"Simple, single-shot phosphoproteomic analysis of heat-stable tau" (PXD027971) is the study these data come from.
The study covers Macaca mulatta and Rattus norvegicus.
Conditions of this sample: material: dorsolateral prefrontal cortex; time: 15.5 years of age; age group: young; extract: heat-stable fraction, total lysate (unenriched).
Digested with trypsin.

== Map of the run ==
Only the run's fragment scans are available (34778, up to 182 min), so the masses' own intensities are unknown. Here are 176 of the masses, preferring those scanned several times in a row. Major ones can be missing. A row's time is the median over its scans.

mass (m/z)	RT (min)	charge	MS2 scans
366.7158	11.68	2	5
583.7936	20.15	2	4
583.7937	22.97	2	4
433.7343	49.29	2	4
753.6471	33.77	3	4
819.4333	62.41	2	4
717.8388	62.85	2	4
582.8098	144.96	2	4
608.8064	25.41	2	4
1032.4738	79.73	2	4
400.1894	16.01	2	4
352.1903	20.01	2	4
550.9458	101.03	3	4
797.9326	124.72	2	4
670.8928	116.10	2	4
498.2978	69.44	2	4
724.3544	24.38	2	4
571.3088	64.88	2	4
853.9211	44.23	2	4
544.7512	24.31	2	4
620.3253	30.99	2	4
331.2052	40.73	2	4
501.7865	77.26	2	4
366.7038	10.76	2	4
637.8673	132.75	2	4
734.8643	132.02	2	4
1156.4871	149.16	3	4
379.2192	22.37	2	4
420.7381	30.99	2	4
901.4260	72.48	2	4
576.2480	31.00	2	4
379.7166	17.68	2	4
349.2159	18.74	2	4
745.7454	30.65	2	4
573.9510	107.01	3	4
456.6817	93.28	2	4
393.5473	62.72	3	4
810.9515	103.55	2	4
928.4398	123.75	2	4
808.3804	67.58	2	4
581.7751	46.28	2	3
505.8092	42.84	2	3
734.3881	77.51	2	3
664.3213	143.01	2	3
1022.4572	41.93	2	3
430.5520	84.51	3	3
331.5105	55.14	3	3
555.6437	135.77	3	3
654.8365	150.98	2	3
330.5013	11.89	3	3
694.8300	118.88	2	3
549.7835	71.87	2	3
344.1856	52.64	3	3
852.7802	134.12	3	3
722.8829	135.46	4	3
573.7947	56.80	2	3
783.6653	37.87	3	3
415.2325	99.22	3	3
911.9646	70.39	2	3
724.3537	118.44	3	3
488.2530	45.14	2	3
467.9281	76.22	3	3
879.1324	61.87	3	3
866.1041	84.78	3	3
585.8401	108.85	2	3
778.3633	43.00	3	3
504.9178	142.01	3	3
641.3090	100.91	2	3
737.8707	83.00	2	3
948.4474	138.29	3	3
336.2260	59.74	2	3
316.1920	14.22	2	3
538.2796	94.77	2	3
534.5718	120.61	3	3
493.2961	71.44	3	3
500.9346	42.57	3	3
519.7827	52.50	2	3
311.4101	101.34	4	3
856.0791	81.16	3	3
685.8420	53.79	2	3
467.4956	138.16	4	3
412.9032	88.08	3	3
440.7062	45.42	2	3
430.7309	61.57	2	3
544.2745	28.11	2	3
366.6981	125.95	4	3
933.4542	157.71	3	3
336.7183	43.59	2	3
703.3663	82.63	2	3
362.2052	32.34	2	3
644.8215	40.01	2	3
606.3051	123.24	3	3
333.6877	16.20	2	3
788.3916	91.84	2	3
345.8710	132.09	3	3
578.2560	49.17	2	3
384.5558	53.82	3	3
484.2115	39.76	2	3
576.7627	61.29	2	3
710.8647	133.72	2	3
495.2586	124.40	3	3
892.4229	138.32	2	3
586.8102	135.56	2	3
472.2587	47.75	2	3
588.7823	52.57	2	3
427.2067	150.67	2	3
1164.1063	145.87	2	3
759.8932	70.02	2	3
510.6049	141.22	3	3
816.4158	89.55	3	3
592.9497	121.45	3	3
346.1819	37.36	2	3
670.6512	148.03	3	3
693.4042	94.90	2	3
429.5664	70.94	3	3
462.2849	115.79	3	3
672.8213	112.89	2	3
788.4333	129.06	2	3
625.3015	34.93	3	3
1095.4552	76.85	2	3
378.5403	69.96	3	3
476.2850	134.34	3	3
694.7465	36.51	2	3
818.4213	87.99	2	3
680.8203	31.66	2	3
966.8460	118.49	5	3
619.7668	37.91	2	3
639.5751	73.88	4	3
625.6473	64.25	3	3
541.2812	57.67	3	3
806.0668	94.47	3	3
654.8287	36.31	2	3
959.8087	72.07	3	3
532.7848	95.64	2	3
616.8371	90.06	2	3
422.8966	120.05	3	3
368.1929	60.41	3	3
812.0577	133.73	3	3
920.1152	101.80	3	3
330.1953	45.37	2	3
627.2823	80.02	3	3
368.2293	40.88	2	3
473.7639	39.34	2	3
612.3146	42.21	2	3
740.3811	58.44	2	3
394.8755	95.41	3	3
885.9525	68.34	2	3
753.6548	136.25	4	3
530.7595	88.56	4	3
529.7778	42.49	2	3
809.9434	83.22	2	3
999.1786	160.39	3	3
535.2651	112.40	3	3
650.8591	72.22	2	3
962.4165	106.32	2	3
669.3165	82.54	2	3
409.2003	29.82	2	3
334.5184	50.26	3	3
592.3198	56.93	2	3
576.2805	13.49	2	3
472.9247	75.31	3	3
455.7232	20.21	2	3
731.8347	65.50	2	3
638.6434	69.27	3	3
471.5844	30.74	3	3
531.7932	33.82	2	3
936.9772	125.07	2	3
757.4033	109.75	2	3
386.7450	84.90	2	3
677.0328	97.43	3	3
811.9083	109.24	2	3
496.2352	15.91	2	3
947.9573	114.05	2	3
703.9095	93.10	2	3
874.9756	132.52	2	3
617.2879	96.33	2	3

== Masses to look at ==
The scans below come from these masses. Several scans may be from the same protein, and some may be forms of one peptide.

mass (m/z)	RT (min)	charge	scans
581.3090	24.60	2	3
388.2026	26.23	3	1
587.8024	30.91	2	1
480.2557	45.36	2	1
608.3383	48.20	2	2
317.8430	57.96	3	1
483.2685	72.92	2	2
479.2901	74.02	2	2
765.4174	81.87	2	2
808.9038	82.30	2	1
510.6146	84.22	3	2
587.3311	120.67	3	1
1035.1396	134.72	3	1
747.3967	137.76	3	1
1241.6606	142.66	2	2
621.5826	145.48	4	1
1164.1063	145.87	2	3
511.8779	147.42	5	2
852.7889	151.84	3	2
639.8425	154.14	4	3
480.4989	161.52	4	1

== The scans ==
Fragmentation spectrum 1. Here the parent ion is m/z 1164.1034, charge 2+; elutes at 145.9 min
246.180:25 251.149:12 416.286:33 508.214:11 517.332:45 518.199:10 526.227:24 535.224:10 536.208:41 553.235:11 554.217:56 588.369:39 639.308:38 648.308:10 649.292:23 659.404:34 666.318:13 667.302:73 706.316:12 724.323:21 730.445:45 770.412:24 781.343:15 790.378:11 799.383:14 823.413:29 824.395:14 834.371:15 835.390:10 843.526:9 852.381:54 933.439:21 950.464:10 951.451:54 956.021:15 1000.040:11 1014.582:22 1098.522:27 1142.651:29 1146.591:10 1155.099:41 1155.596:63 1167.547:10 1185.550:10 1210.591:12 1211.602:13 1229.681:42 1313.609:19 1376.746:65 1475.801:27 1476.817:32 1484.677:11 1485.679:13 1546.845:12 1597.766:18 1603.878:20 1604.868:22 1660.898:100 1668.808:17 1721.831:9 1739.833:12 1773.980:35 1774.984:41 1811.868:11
Hits:
1) EQ[+0.9840]ASHLGGAVFSGAGNIAAATGLVK - 0.95
Source protein: Beta-synuclein (EGK_17180, A0A8J8Y699)
Fragment ions: y2 = 246.180 | internal HL = 251.149 | y4 = 416.286 | y5 = 517.332 | a5 = 526.227 | b5-H2O = 536.208 | b5 = 554.217 | y6 = 588.369 | a6 = 639.308 | b14-H2O++ = 648.308 | b6-H2O = 649.292 | y7 = 659.404 | b6 = 667.302 | b7-H2O = 706.316 | b7 = 724.323 | y8 = 730.445 | b8 = 781.343 | b17-H2O++ = 790.378 | b17++ = 799.383 | b9-H2O = 834.371 | y9 = 843.526 | b9 = 852.381 | b10-H2O = 933.439 | b10 = 951.451 | y21++ = 956.021 | y11 = 1014.582 | b11 = 1098.522 | y13 = 1142.651 | precursor-H2O++ = 1155.099 | precursor-NH3++ = 1155.596 | b12-H2O = 1167.547 | b12 = 1185.550 | y14 = 1229.681 | b14 = 1313.609 | y15 = 1376.746 | y16 = 1475.801 | y16 M+1 = 1476.817 | b16 = 1484.677 | b16 M+1 = 1485.679 | y17 = 1546.845 | b17 = 1597.766 | y18 = 1603.878 | y19 = 1660.898 | b18 = 1668.808 | b19-H2O = 1721.831 | b19 = 1739.833 | y20 = 1773.980 | y20 M+1 = 1774.984

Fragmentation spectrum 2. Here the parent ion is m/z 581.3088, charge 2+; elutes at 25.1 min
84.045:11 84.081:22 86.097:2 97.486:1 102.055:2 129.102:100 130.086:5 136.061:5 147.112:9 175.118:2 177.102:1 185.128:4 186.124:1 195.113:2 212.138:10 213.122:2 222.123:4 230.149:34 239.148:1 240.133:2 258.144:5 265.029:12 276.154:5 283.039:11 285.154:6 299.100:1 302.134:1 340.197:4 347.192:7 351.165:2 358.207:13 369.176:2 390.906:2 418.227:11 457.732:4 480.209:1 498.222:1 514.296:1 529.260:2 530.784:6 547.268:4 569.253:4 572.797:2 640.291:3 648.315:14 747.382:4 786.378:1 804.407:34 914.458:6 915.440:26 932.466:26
Hits:
1) TKQGVTEAAEK - 0.99
Source protein: Beta-synuclein (EGK_17180, A0A8J8Y699) (or a close relative)
Fragment ions: imm E-H2O = 84.045 | imm K-NH3 = 84.081 | imm E = 102.055 | y1-H2O = 129.102 | y1-NH3 = 130.086 | y1 = 147.112 | b2-H2O = 212.138 | b2-NH3 = 213.122 | b2 = 230.149 | y2-H2O = 258.144 | y2 = 276.154 | internal QGV = 285.154 | internal TEA = 302.134 | b3-H2O = 340.197 | y3 = 347.192 | b3 = 358.207 | y4 = 418.227 | y9-H2O++ = 457.732 | b5 = 514.296 | y5-H2O = 529.260 | y10++ = 530.784 | y5 = 547.268 | precursor-NH3++ = 572.797 | y6 = 648.315 | y7 = 747.382 | y8 = 804.407 | y9-H2O = 914.458 | y9-NH3 = 915.440 | y9 = 932.466

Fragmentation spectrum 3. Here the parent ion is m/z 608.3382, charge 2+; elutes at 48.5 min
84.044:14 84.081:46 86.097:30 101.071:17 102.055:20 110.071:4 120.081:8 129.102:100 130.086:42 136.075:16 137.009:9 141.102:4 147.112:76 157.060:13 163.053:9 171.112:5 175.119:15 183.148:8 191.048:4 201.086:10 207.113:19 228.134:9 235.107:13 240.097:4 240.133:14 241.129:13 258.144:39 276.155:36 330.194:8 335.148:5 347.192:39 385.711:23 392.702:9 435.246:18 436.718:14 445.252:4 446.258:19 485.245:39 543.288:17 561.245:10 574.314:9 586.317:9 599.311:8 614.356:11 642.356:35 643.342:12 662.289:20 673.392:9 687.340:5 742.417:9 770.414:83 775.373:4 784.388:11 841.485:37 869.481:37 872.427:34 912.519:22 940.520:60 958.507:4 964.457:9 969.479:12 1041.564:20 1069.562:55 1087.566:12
Hits:
1) TREGVVQVAEK - 0.99
Source protein: a variant or close relative of Beta-synuclein (EGK_17180, A0A8J8Y699)
Fragment ions: imm E-H2O = 84.044 | imm K-NH3 = 84.081 | imm Q = 101.071 | imm E = 102.055 | y1-H2O = 129.102 | y1-NH3 = 130.086 | y1 = 147.112 | internal VA = 171.112 | internal AE = 201.086 | internal VQ = 228.134 | b2-NH3 = 241.129 | y2-H2O = 258.144 | y2 = 276.155 | y3 = 347.192 | b7++ = 385.711 | b8++ = 435.246 | y4 = 446.258 | b5 = 543.288 | y5 = 574.314 | a6 = 614.356 | b6 = 642.356 | y6 = 673.392 | a7 = 742.417 | b7 = 770.414 | a8 = 841.485 | b8 = 869.481 | a9 = 912.519 | b9 = 940.520 | a10 = 1041.564 | b10 = 1069.562

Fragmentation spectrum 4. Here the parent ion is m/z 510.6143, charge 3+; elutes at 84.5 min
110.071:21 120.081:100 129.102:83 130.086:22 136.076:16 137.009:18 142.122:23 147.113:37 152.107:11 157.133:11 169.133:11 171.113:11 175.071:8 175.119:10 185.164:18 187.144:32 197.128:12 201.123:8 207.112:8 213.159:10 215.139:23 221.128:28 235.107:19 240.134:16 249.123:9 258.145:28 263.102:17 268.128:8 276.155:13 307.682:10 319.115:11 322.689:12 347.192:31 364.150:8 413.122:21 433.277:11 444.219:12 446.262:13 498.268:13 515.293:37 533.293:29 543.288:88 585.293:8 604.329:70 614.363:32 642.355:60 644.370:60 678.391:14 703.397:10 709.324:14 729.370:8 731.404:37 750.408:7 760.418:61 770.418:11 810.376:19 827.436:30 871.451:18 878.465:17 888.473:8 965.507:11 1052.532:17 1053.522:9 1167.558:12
Hits:
1) TREGVVQGVASVAEK - 0.99
Source protein: Beta-synuclein (EGK_17180, A0A8J8Y699)
Fragment ions: y1-H2O = 129.102 | y1-NH3 = 130.086 | y1 = 147.113 | y2-H2O = 258.145 | y2 = 276.155 | y3 = 347.192 | b4 = 444.219 | y4 = 446.262 | a5 = 515.293 | y5 = 533.293 | b5 = 543.288 | y6 = 604.329 | a6 = 614.363 | b6 = 642.355 | y7 = 703.397 | y8 = 760.418 | b7 = 770.418 | b8 = 827.436 | y9-NH3 = 871.451 | y9 = 888.473
Apparently also in the isolation window: LTFDSSFSPNTGKK, charge 3, m/z 510.26; its peaks: b2 = 215.139 | y4 = 433.277 | y6 = 644.370 | y7 = 731.404 | y9 = 965.507 | y10 = 1052.532 | y11 = 1167.558

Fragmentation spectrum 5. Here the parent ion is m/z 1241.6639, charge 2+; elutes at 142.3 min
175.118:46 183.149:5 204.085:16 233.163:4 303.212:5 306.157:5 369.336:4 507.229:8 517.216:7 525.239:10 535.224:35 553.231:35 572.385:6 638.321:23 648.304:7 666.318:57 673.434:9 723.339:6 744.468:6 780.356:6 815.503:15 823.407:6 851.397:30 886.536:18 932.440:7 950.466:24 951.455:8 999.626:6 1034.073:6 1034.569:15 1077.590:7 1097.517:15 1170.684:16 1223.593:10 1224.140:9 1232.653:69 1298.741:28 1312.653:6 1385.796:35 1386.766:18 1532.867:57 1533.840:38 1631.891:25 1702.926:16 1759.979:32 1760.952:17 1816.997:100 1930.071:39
Hits:
1) EQASHLGGAVFSGAGNIAAATGLVKR - 0.99
Source protein: Beta-synuclein (EGK_17180, A0A8J8Y699)
Fragment ions: y1 = 175.118 | y2 = 303.212 | a5 = 525.239 | b5-H2O = 535.224 | b5 = 553.231 | y5 = 572.385 | a6 = 638.321 | b6-H2O = 648.304 | b6 = 666.318 | y6 = 673.434 | b7 = 723.339 | y7 = 744.468 | b8 = 780.356 | y8 = 815.503 | a9 = 823.407 | b9 = 851.397 | y9 = 886.536 | b10-H2O = 932.440 | b10 = 950.466 | y10 = 999.626 | y22++ = 1034.073 | y23++ = 1077.590 | b11 = 1097.517 | y12 = 1170.684 | b13-H2O = 1223.593 | precursor-H2O++ = 1232.653 | y14 = 1298.741 | y15 = 1385.796 | y16 = 1532.867 | y17 = 1631.891 | y18 = 1702.926 | y19 = 1759.979 | y20 = 1816.997 | y21 = 1930.071

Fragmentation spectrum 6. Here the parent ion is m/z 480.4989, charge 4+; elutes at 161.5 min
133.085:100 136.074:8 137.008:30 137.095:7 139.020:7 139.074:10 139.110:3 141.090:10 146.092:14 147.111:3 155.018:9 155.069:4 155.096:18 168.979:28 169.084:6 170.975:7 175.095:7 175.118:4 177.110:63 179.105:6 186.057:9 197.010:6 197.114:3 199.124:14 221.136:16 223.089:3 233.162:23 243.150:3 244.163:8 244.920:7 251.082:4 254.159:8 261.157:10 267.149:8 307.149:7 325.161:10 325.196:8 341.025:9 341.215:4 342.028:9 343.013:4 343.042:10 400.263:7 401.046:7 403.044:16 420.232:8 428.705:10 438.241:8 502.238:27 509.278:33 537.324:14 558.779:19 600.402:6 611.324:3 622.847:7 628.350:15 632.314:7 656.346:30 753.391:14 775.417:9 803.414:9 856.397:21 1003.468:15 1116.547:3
Hits:
1) RPPSAFFLFCSEHRPK - 0.99
Source protein: High mobility group protein B2 (Hmgb2, P52925, Rattus norvegicus)
Fragment ions: y1 = 147.111 | y2 = 244.163 | b2 = 254.159 | y3 = 400.263 | b4-H2O = 420.232 | y7++ = 428.705 | b4 = 438.241 | y8++ = 502.238 | b5 = 509.278 | y4 = 537.324 | y9++ = 558.779 | a6 = 628.350 | y10++ = 632.314 | b6 = 656.346 | y6 = 753.391 | a7 = 775.417 | b7 = 803.414 | y7 = 856.397 | y8 = 1003.468 | y9 = 1116.547

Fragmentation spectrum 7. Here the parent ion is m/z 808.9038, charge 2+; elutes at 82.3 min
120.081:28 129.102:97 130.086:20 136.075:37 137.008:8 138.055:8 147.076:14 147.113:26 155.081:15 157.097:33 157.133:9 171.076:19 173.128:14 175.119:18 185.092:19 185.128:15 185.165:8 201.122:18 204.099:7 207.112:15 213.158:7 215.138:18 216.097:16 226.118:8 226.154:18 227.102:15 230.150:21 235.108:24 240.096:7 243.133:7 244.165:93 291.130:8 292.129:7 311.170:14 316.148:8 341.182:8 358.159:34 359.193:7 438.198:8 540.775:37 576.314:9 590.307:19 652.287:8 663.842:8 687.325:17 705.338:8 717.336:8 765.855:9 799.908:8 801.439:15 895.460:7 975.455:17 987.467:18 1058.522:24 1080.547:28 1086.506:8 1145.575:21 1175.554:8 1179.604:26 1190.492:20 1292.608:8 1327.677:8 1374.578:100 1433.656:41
Hits:
1) TKEQASHLGGAVFSGAG - 0.99
Source protein: Beta-synuclein (EGK_17180, A0A8J8Y699)
Fragment ions: imm F = 120.081 | y2 = 147.076 | y3 = 204.099 | b2 = 230.150 | y4 = 291.130 | b3-H2O = 341.182 | b3 = 359.193 | y5 = 438.198 | b11++ = 540.775 | b12++ = 590.307 | b13++ = 663.842 | precursor-H2O++ = 799.908 | b8 = 895.460 | b11 = 1080.547 | b12 = 1179.604

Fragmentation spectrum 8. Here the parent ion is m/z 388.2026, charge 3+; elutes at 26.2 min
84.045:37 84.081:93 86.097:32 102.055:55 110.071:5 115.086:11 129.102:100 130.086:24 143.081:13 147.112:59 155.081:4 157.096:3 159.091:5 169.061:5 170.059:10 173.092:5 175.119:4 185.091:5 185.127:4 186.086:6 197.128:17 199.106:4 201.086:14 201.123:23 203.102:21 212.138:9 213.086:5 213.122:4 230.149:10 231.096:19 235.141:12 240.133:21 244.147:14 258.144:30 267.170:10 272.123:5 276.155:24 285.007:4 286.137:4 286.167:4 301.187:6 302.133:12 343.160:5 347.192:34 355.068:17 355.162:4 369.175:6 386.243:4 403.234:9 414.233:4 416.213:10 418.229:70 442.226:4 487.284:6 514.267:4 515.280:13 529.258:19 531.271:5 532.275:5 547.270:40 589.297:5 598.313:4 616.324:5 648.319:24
Compared with scan 2, this peptide measures about 0.98 Da heavier. Shared peaks include scan 2's b2, y1, y2, y3, y4, y5 and y6. Moved by the same mass, divided by the ion's charge: that scan's b5 to 515.280, y10++ to 531.271.
Hits:
1) TKQ[+0.9840]GVTEAAEK - 0.95
Source protein: Beta-synuclein (EGK_17180, A0A8J8Y699) (or a close relative)
Fragment ions: imm E-H2O = 84.045 | imm K-NH3 = 84.081 | imm E = 102.055 | y1-H2O = 129.102 | y1-NH3 = 130.086 | y1 = 147.112 | b2-H2O = 212.138 | b2-NH3 = 213.122 | b2 = 230.149 | b5++ = 258.144 | internal EAA = 272.123 | y2 = 276.155 | internal Q[+0.9840]GV = 286.137 | internal TEA = 302.133 | y3 = 347.192 | internal KQ[+0.9840]GV = 414.233 | b4 = 416.213 | y4 = 418.229 | a5 = 487.284 | b5 = 515.280 | y5-H2O = 529.258 | y10++ = 531.271 | y5 = 547.270 | b6-H2O = 598.313 | b6 = 616.324 | y6 = 648.319

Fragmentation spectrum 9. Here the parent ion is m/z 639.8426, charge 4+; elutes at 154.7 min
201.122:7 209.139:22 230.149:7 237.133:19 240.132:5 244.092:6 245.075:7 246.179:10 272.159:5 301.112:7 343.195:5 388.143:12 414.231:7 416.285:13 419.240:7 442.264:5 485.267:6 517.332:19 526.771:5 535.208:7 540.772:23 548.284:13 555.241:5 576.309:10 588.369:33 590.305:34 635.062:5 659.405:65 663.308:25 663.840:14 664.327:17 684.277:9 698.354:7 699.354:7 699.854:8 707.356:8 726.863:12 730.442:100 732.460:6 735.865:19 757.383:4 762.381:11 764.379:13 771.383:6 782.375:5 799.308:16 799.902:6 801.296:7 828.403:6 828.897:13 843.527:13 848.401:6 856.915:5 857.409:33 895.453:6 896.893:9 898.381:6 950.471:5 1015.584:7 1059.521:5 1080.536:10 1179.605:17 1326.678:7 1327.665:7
Compared with scan 1, this peptide measures about 229.15 Da heavier. Shared peaks include scan 1's y2, y4, y5, y6, y7, y8 and y9.
Hits:
1) TKEQASHLGGAVFSGAGN[+0.9840]IAAATGLVK - 0.80
2) TKEQASHLGGAVFSGAGNIAAATGLVK picked at isotope +1 - 0.15
A deamidated peptide is hard to tell from a heavier isotope of the unmodified one.
Source protein: Beta-synuclein (EGK_17180, A0A8J8Y699)
Fragment ions (first sequence): b2 = 230.149 | internal AGN[+0.9840] = 244.092 | y2 = 246.179 | internal TGL = 272.159 | internal GAGN[+0.9840] = 301.112 | internal ATGL = 343.195 | y4 = 416.285 | y5 = 517.332 | b11++ = 540.772 | y6 = 588.369 | b12++ = 590.305 | y7 = 659.405 | b13++ = 663.840 | b14-H2O++ = 698.354 | b14++ = 707.356 | b15-H2O++ = 726.863 | y8 = 730.442 | b15++ = 735.865 | b16-H2O++ = 762.381 | b16++ = 771.383 | b7 = 782.375 | b17++ = 799.902 | y9 = 843.527 | b18-H2O++ = 848.401 | b18++ = 857.409 | b8 = 895.453 | b11 = 1080.536 | b12 = 1179.605 | b13 = 1326.678

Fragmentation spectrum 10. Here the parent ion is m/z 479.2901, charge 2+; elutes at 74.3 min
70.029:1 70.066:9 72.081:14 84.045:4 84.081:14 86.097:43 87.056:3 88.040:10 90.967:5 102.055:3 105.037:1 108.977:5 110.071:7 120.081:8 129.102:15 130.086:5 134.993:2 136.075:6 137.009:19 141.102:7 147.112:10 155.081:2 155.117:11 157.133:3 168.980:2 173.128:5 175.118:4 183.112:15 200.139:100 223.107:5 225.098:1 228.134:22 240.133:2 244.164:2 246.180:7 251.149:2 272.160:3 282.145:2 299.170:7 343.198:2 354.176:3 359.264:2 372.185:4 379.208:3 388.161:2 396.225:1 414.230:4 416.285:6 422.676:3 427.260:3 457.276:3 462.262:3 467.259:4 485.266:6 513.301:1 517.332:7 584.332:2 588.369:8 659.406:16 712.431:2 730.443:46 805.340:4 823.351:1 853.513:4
Compared with scan 1, this peptide measures about 1369.63 Da lighter. The peaks in common include that scan's y2, y4, y5, y6, y7 and y8. Shifted by that mass: that scan's b17 to 228.134 (b2 here).
Hits:
1) NIAAATGLVK - 0.99
Source protein: Beta-synuclein (EGK_17180, A0A8J8Y699)
Fragment ions: imm V = 72.081 | imm K-NH3 = 84.081 | imm L/I = 86.097 | a1 = 87.056 | y1-H2O = 129.102 | y1-NH3 = 130.086 | y1 = 147.112 | a2 = 200.139 | b2 = 228.134 | y2 = 246.180 | internal TGL = 272.160 | b3-NH3 = 282.145 | b3 = 299.170 | internal ATGL = 343.198 | y3 = 359.264 | y4 = 416.285 | y5 = 517.332 | y6 = 588.369 | y7 = 659.406 | y8-H2O = 712.431 | y8 = 730.443

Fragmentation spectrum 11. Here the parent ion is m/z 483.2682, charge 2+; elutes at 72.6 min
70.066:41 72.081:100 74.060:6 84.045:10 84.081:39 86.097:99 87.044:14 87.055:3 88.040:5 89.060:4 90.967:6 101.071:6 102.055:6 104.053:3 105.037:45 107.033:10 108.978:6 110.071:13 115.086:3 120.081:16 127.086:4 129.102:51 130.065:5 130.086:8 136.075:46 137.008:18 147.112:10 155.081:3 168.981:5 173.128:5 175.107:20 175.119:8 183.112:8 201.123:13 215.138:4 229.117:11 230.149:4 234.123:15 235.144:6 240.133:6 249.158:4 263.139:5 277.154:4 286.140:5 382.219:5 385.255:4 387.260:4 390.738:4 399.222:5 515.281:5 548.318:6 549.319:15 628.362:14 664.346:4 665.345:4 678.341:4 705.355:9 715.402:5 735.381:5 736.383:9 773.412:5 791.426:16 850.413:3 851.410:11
Hits:
1) TKEGVLYVG - 0.95
Source protein: Beta-synuclein (EGK_17180, A0A8J8Y699) (or a close relative)
Fragment ions: imm V = 72.081 | a1 = 74.060 | imm E-H2O = 84.045 | imm K-NH3 = 84.081 | imm L/I = 86.097 | imm E = 102.055 | imm Y = 136.075 | y2 = 175.107 | b2 = 230.149 | internal EGV = 286.140 | internal EGVL = 399.222 | b5 = 515.281 | b6 = 628.362 | y7 = 736.383 | b7-H2O = 773.412 | b7 = 791.426

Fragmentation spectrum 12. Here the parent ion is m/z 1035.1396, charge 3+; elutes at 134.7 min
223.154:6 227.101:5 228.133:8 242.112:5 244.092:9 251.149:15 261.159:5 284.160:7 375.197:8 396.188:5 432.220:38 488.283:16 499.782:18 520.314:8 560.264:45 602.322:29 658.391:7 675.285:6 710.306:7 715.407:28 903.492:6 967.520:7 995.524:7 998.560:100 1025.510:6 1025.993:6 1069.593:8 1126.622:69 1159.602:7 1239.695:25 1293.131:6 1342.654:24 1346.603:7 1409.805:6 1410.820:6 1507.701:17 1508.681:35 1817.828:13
Hits: not identified

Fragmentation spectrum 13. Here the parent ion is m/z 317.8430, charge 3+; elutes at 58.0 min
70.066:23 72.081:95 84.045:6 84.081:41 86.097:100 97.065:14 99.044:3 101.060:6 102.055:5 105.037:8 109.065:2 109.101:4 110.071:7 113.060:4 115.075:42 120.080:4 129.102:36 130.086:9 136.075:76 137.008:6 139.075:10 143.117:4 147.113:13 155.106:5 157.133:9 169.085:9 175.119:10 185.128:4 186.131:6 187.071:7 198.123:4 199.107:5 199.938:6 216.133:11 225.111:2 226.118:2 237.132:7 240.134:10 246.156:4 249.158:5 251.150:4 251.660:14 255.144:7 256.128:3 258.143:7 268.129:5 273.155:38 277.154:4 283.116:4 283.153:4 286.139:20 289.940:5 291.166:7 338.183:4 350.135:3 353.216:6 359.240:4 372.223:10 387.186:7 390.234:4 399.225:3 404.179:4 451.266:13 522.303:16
Hits:
1) EGVLYVGSK - 0.99
Source protein: Beta-synuclein (EGK_17180, A0A8J8Y699) (or a close relative)
Fragment ions: imm V = 72.081 | imm E-H2O = 84.045 | imm K-NH3 = 84.081 | imm L/I = 86.097 | a1 = 102.055 | y2-NH3++ = 109.065 | y1-H2O = 129.102 | y1-NH3 = 130.086 | imm Y = 136.075 | y1 = 147.113 | b2 = 187.071 | y2-H2O = 216.133 | a3 = 258.143 | b3-H2O = 268.129 | y3-H2O = 273.155 | y5++ = 277.154 | b3 = 286.139 | y3 = 291.166 | y4-H2O = 372.223 | y4 = 390.234 | b4 = 399.225

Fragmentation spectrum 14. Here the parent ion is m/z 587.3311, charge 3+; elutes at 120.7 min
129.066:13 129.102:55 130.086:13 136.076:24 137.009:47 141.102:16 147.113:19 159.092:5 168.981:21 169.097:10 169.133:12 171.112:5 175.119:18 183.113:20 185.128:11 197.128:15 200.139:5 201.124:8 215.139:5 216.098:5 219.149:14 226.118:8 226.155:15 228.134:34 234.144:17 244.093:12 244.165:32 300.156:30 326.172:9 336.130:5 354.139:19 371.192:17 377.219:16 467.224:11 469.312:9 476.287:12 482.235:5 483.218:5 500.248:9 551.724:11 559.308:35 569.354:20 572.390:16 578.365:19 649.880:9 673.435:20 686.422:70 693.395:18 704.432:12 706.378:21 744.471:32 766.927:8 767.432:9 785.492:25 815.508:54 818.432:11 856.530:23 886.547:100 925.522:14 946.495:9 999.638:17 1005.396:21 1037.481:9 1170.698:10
Compared with scan 5, this peptide measures about 722.34 Da lighter. The peaks in common include scan 5's y1, y5, y6, y7, y8, y9, y10 and y12.
Hits:
1) GAVFSGAGNIAAATGLVKR - 0.99
Source protein: Beta-synuclein (EGK_17180, A0A8J8Y699)
Fragment ions: b2 = 129.066 | y1 = 175.119 | a3 = 200.139 | internal SGA = 216.098 | b3 = 228.134 | y5 = 572.390 | y14++ = 649.880 | y6 = 673.435 | y15++ = 693.395 | y7 = 744.471 | y16++ = 766.927 | y16++ M+1 = 767.432 | y8 = 815.508 | y9 = 886.547 | y10 = 999.638 | y12 = 1170.698

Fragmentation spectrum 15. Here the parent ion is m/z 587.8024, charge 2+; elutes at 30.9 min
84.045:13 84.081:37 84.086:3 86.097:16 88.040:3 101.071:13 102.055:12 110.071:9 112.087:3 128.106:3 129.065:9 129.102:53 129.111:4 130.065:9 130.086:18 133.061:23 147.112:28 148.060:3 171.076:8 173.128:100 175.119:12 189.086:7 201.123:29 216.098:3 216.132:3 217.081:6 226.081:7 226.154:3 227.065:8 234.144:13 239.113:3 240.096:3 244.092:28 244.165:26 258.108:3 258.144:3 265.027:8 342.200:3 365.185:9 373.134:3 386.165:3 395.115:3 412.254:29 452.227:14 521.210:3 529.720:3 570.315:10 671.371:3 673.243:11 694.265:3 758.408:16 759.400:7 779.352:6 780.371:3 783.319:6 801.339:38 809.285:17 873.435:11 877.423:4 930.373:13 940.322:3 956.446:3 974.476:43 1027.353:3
Hits:
1) TVTDSTSAPAPK - 0.99
Source protein: Intersectin-1 (ITSN1, A0A1D5Q3A8)
Fragment ions: imm K-NH3 = 84.081 | imm D = 88.040 | y1-H2O = 129.102 | y1-NH3 = 130.086 | y1 = 147.112 | a2 = 173.128 | b2 = 201.123 | y2-H2O = 226.154 | y2 = 244.165 | y4 = 412.254 | y7 = 671.371 | y8 = 758.408 | y9 = 873.435 | y10 = 974.476

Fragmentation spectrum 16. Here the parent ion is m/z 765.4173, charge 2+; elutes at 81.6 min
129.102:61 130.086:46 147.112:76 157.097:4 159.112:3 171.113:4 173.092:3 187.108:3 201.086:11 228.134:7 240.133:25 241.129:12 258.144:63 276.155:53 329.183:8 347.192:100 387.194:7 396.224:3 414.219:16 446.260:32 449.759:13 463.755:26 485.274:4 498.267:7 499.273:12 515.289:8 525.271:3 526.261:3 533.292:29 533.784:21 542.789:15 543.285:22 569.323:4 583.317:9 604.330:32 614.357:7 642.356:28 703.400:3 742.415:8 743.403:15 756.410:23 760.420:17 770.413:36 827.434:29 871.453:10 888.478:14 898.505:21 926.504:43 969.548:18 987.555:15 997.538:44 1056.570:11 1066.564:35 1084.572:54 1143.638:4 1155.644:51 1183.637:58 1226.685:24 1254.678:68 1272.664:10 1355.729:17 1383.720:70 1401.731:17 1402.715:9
Same neutral mass as scan 4, at another charge, but 3 min earlier. Recurring here: scan 4's y2, y3, y4, y5, y6, y7, y8 and y9.
Hits:
1) TREGVVQGVASVAEK - 0.99
Source protein: Beta-synuclein (EGK_17180, A0A8J8Y699)
Fragment ions: y1-H2O = 129.102 | y1-NH3 = 130.086 | y1 = 147.112 | internal GV = 157.097 | internal SV-CO = 159.112 | internal VA = 171.113 | internal AE-CO = 173.092 | internal SV = 187.108 | internal AE = 201.086 | internal VQ = 228.134 | b2-NH3 = 241.129 | y2-H2O = 258.144 | y2 = 276.155 | y3-H2O = 329.183 | y3 = 347.192 | b3 = 387.194 | b8++ = 414.219 | y4 = 446.260 | b9++ = 463.755 | y10-H2O++ = 485.274 | b10++ = 499.273 | a5 = 515.289 | b5-H2O = 525.271 | b5-NH3 = 526.261 | y5 = 533.292 | b11-H2O++ = 533.784 | b11++ = 542.789 | b5 = 543.285 | b12-H2O++ = 583.317 | y6 = 604.330 | a6 = 614.357 | b6 = 642.356 | y7 = 703.400 | a7 = 742.415 | precursor-H2O++ = 756.410 | y8 = 760.420 | b7 = 770.413 | b8 = 827.434 | y9-NH3 = 871.453 | y9 = 888.478 | a9 = 898.505 | b9 = 926.504 | a10 = 969.548 | b10 = 997.538 | a11 = 1056.570 | b11-H2O = 1066.564 | b11 = 1084.572 | y12 = 1143.638 | a12 = 1155.644 | b12 = 1183.637 | a13 = 1226.685 | b13 = 1254.678 | a14 = 1355.729 | b14 = 1383.720

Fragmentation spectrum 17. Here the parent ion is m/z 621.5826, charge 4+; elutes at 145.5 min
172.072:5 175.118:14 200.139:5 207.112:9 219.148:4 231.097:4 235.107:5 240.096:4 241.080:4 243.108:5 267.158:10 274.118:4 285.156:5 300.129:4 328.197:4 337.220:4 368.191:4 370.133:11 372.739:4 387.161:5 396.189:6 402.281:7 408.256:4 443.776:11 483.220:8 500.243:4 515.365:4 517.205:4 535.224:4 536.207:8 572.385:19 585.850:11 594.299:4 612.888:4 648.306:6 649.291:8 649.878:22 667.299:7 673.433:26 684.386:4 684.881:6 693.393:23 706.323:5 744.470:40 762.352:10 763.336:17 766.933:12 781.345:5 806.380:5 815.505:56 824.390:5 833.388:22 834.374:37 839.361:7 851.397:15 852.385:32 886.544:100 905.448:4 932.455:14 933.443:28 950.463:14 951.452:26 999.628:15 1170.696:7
Hits:
1) EQASHLGGAVFSGAGNIAAATGLVKR picked at isotope +1 - 0.85
2) something unlisted - 0.15
Source protein: Beta-synuclein (EGK_17180, A0A8J8Y699)
Fragment ions: internal GN = 172.072 | y1 = 175.118 | internal FS-CO = 207.112 | internal FS = 235.107 | b2-H2O = 240.096 | b2-NH3 = 241.080 | internal AGN = 243.108 | internal GNI = 285.156 | internal GAGN = 300.129 | y6++ = 337.220 | y7++ = 372.739 | y3 = 402.281 | y8++ = 408.256 | y9++ = 443.776 | y4 = 515.365 | b5-H2O = 535.224 | b5-NH3 = 536.207 | y5 = 572.385 | y12++ = 585.850 | b6-H2O = 648.306 | b6-NH3 = 649.291 | y14++ = 649.878 | y6 = 673.433 | y15-H2O++ = 684.386 | y15-NH3++ = 684.881 | y15++ = 693.393 | y7 = 744.470 | b8-H2O = 762.352 | b8-NH3 = 763.336 | y16++ = 766.933 | y8 = 815.505 | b9-H2O = 833.388 | b9-NH3 = 834.374 | b9 = 851.397 | y9 = 886.544 | b20++ = 905.448 | b10-H2O = 932.455 | b10-NH3 = 933.443 | b10 = 950.463 | y10 = 999.628 | y12 = 1170.696

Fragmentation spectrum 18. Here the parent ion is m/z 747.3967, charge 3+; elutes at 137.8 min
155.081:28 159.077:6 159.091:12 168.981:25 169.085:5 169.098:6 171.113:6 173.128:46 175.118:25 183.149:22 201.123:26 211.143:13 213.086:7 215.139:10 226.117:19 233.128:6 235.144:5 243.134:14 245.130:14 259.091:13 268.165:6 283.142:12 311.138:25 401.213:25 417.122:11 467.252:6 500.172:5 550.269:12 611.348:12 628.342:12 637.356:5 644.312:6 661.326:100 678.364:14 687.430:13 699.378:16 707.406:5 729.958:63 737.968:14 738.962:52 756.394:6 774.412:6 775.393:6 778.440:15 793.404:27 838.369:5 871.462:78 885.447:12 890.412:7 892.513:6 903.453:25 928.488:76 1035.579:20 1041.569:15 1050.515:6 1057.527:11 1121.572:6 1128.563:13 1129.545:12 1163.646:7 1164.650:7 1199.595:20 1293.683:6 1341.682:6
Hits:
1) LGAGAAGLYEPGAALGPLPYPER - 0.99
Source protein: SH3 and multiple ankyrin repeat domains protein 3 (SHANK3, F7G443)
Fragment ions: b2 = 171.113 | y1 = 175.118 | internal PGA = 226.117 | internal LGP = 268.165 | y3 = 401.213 | b8 = 611.348 | y5 = 661.326 | b9-H2O = 756.394 | b9 = 774.412 | y7 = 871.462 | b10-H2O = 885.447 | b10 = 903.453 | y8 = 928.488 | y9 = 1041.569 | b12 = 1057.527 | b13 = 1128.563 | b14 = 1199.595

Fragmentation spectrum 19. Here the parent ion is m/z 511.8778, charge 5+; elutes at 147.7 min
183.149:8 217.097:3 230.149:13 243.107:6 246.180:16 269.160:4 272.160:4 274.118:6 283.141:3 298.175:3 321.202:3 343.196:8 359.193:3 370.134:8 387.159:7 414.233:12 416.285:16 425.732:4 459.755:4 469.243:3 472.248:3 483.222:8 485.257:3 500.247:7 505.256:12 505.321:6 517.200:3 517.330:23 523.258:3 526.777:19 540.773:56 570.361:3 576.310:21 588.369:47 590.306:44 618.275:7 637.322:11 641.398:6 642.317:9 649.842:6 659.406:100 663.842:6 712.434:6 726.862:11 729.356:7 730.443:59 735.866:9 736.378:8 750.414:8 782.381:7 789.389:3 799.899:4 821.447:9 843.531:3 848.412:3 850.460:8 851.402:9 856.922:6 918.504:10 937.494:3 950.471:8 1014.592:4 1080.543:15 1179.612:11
Relative to scan 7, this peptide measures about 938.56 Da heavier. Recurring here: that scan's b2, b3, b11, b11++, b12, b12++ and b13++.
Hits:
1) TKEQASHLGGAVFSGAGNIAAATGLVK - 0.99
Source protein: Beta-synuclein (EGK_17180, A0A8J8Y699)
Fragment ions: b2 = 230.149 | internal AGN = 243.107 | y2 = 246.180 | internal TGL = 272.160 | y7-H2O++ = 321.202 | internal ATGL = 343.196 | b3 = 359.193 | y4 = 416.285 | b4-H2O = 469.243 | b10++ = 505.256 | y5 = 517.330 | b11++ = 540.773 | y6-H2O = 570.361 | y6 = 588.369 | b12++ = 590.306 | y7-H2O = 641.398 | y7 = 659.406 | b13++ = 663.842 | y8-H2O = 712.434 | b15-H2O++ = 726.862 | y8 = 730.443 | b15++ = 735.866 | b7 = 782.381 | b17++ = 799.899 | y9 = 843.531 | b18-NH3++ = 848.412 | b18++ = 856.922 | y11 = 1014.592 | b11 = 1080.543 | b12 = 1179.612

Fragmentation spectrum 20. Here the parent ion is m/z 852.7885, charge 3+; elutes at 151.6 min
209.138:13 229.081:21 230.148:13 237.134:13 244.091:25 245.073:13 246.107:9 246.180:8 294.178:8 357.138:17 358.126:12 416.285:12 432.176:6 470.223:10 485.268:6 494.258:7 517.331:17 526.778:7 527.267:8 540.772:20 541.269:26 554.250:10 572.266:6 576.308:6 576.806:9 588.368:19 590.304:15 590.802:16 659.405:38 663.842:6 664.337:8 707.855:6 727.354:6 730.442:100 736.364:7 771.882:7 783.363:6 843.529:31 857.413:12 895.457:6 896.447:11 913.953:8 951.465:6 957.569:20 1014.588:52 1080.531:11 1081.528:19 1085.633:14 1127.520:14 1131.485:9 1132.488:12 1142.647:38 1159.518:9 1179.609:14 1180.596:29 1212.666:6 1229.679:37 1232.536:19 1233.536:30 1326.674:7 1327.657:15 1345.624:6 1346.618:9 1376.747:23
Against scan 19, this peptide measures about 0.99 Da heavier. Shared peaks include scan 19's y2, y4, y5, y6, y7, y8, y9 and y11. Moved by the same mass, divided by the ion's charge: that scan's b7 to 783.363, b11 to 1081.528, b11++ to 541.269, b12 to 1180.596, b12++ to 590.802.
Hits:
1) TKEQ[+0.9840]ASHLGGAVFSGAGNIAAATGLVK - 0.95
Source protein: Beta-synuclein (EGK_17180, A0A8J8Y699)
Fragment ions: b2 = 230.148 | y2 = 246.180 | y4 = 416.285 | b4-H2O = 470.223 | y5 = 517.331 | b11++ = 541.269 | y6 = 588.368 | b12++ = 590.802 | y7 = 659.405 | b13++ = 664.337 | b14++ = 707.855 | b15-H2O++ = 727.354 | y8 = 730.442 | b15++ = 736.364 | b16++ = 771.882 | b7 = 783.363 | y9 = 843.529 | b18++ = 857.413 | b8 = 896.447 | b19++ = 913.953 | y10 = 957.569 | y11 = 1014.588 | b11 = 1081.528 | y12 = 1085.633 | y13 = 1142.647 | b12 = 1180.596 | y14-NH3 = 1212.666 | y14 = 1229.679 | b13 = 1327.657 | y15 = 1376.747

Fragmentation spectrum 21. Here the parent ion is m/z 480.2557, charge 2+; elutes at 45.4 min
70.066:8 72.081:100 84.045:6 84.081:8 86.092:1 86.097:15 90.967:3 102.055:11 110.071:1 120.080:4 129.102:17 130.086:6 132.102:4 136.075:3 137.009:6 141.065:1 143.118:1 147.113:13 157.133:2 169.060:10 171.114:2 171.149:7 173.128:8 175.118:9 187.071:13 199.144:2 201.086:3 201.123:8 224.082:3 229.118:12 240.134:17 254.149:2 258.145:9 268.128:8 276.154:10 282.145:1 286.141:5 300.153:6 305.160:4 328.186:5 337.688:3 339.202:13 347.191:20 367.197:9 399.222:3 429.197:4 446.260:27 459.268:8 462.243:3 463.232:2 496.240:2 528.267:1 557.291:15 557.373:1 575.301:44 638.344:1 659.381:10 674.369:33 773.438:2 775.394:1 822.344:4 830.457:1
Relative to scan 3, this peptide measures about 256.17 Da lighter. Recurring here: scan 3's y1, y2, y3 and y4.
Hits:
1) EGVVQ[+0.9840]VAEK - 0.99
Source protein: a variant or close relative of Beta-synuclein (EGK_17180, A0A8J8Y699)
Fragment ions: imm V = 72.081 | imm E-H2O = 84.045 | imm K-NH3 = 84.081 | a1 = 102.055 | y1-H2O = 129.102 | y1-NH3 = 130.086 | internal VA-CO = 143.118 | y1 = 147.113 | b2-H2O = 169.060 | internal VA = 171.114 | internal VV-CO = 171.149 | b2 = 187.071 | internal VV = 199.144 | internal AE = 201.086 | internal VQ[+0.9840]-CO = 201.123 | internal VQ[+0.9840] = 229.118 | a3 = 258.145 | b3-H2O = 268.128 | y2 = 276.154 | b3 = 286.141 | internal Q[+0.9840]VA = 300.153 | internal VVQ[+0.9840] = 328.186 | y6++ = 337.688 | y3 = 347.191 | b4-H2O = 367.197 | internal VQ[+0.9840]VA = 399.222 | internal Q[+0.9840]VAE = 429.197 | y4 = 446.260 | b5-H2O = 496.240 | y5-H2O = 557.291 | y5 = 575.301 | y6 = 674.369 | y7 = 773.438 | y8 = 830.457

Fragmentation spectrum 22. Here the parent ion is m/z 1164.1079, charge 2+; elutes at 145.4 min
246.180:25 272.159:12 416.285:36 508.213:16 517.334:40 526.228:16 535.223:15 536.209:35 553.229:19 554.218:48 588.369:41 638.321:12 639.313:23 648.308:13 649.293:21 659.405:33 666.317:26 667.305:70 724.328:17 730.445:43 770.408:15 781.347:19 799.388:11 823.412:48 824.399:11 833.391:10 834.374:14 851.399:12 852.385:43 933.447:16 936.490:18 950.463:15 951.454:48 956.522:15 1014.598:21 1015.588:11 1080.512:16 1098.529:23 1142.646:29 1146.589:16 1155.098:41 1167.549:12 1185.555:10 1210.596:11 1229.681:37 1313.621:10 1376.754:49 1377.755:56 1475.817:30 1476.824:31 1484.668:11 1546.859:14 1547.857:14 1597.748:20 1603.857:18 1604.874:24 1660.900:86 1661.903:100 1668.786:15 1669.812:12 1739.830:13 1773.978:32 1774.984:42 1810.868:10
Same precursor as scan 1. Recurring here: scan 1's y13, y14, y15, y16, y17, y18, y19 and y20.
Hits:
1) EQ[+0.9840]ASHLGGAVFSGAGNIAAATGLVK - 0.90
Source protein: Beta-synuclein (EGK_17180, A0A8J8Y699)
Fragment ions: y2 = 246.180 | internal TGL = 272.159 | y4 = 416.285 | y5 = 517.334 | a5 = 526.228 | b5-H2O = 536.209 | b5 = 554.218 | y6 = 588.369 | b14-H2O++ = 648.308 | b6-H2O = 649.293 | y7 = 659.405 | b6 = 667.305 | b7 = 724.328 | y8 = 730.445 | b8 = 781.347 | b17++ = 799.388 | b9-H2O = 834.374 | b9 = 852.385 | b10-H2O = 933.447 | b10 = 951.454 | y11 = 1014.598 | b11-H2O = 1080.512 | b11 = 1098.529 | y13 = 1142.646 | precursor-H2O++ = 1155.098 | b12-H2O = 1167.549 | b12 = 1185.555 | y14 = 1229.681 | b14 = 1313.621 | y15 = 1376.754 | y15 M+1 = 1377.755 | y16 = 1475.817 | y16 M+1 = 1476.824 | b16 = 1484.668 | y17 = 1546.859 | y17 M+1 = 1547.857 | b17 = 1597.748 | y18 = 1603.857 | y19 = 1660.900 | y19 M+1 = 1661.903 | b18 = 1668.786 | b19 = 1739.830 | y20 = 1773.978 | y20 M+1 = 1774.984 | b20 = 1810.868

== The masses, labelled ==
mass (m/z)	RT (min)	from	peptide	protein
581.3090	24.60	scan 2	TKQGVTEAAEK	Beta-synuclein (A0A8J8Y699) (or a close relative)
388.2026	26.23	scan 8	TKQ[+0.9840]GVTEAAEK	Beta-synuclein (A0A8J8Y699) (or a close relative)
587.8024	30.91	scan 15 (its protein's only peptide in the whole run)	TVTDSTSAPAPK	ITSN1 (rests on one peptide)
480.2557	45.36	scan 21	EGVVQ[+0.9840]VAEK	a variant or close relative of Beta-synuclein (A0A8J8Y699)
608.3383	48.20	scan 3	TREGVVQVAEK	a variant or close relative of Beta-synuclein (A0A8J8Y699)
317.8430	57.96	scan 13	EGVLYVGSK	Beta-synuclein (A0A8J8Y699) (or a close relative)
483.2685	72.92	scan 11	TKEGVLYVG	Beta-synuclein (A0A8J8Y699) (or a close relative)
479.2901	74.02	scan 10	NIAAATGLVK	Beta-synuclein (A0A8J8Y699)
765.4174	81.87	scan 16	TREGVVQGVASVAEK	Beta-synuclein (A0A8J8Y699)
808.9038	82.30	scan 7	TKEQASHLGGAVFSGAG	Beta-synuclein (A0A8J8Y699)
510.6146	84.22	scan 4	TREGVVQGVASVAEK	Beta-synuclein (A0A8J8Y699)
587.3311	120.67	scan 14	GAVFSGAGNIAAATGLVKR	Beta-synuclein (A0A8J8Y699)
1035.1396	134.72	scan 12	unknown	-
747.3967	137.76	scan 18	LGAGAAGLYEPGAALGPLPYPER	SHANK3
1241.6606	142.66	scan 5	EQASHLGGAVFSGAGNIAAATGLVKR	Beta-synuclein (A0A8J8Y699)
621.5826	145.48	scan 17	EQASHLGGAVFSGAGNIAAATGLVKR picked at isotope +1	Beta-synuclein (A0A8J8Y699)
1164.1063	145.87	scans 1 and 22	EQ[+0.9840]ASHLGGAVFSGAGNIAAATGLVK	Beta-synuclein (A0A8J8Y699)
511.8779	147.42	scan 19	TKEQASHLGGAVFSGAGNIAAATGLVK	Beta-synuclein (A0A8J8Y699)
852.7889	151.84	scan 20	TKEQ[+0.9840]ASHLGGAVFSGAGNIAAATGLVK	Beta-synuclein (A0A8J8Y699)
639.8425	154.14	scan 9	TKEQASHLGGAVFSGAGN[+0.9840]IAAATGLVK (uncertain)	Beta-synuclein (A0A8J8Y699)
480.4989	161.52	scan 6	RPPSAFFLFCSEHRPK	Hmgb2

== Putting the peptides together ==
- Scans 1, 2, 3, 4, 5, 7, 8, 9, 10, 11, 13, 14, 16, 17, 19, 20, 21 and 22: 12 peptides of Beta-synuclein (EGK_17180, A0A8J8Y699) or of its close relatives.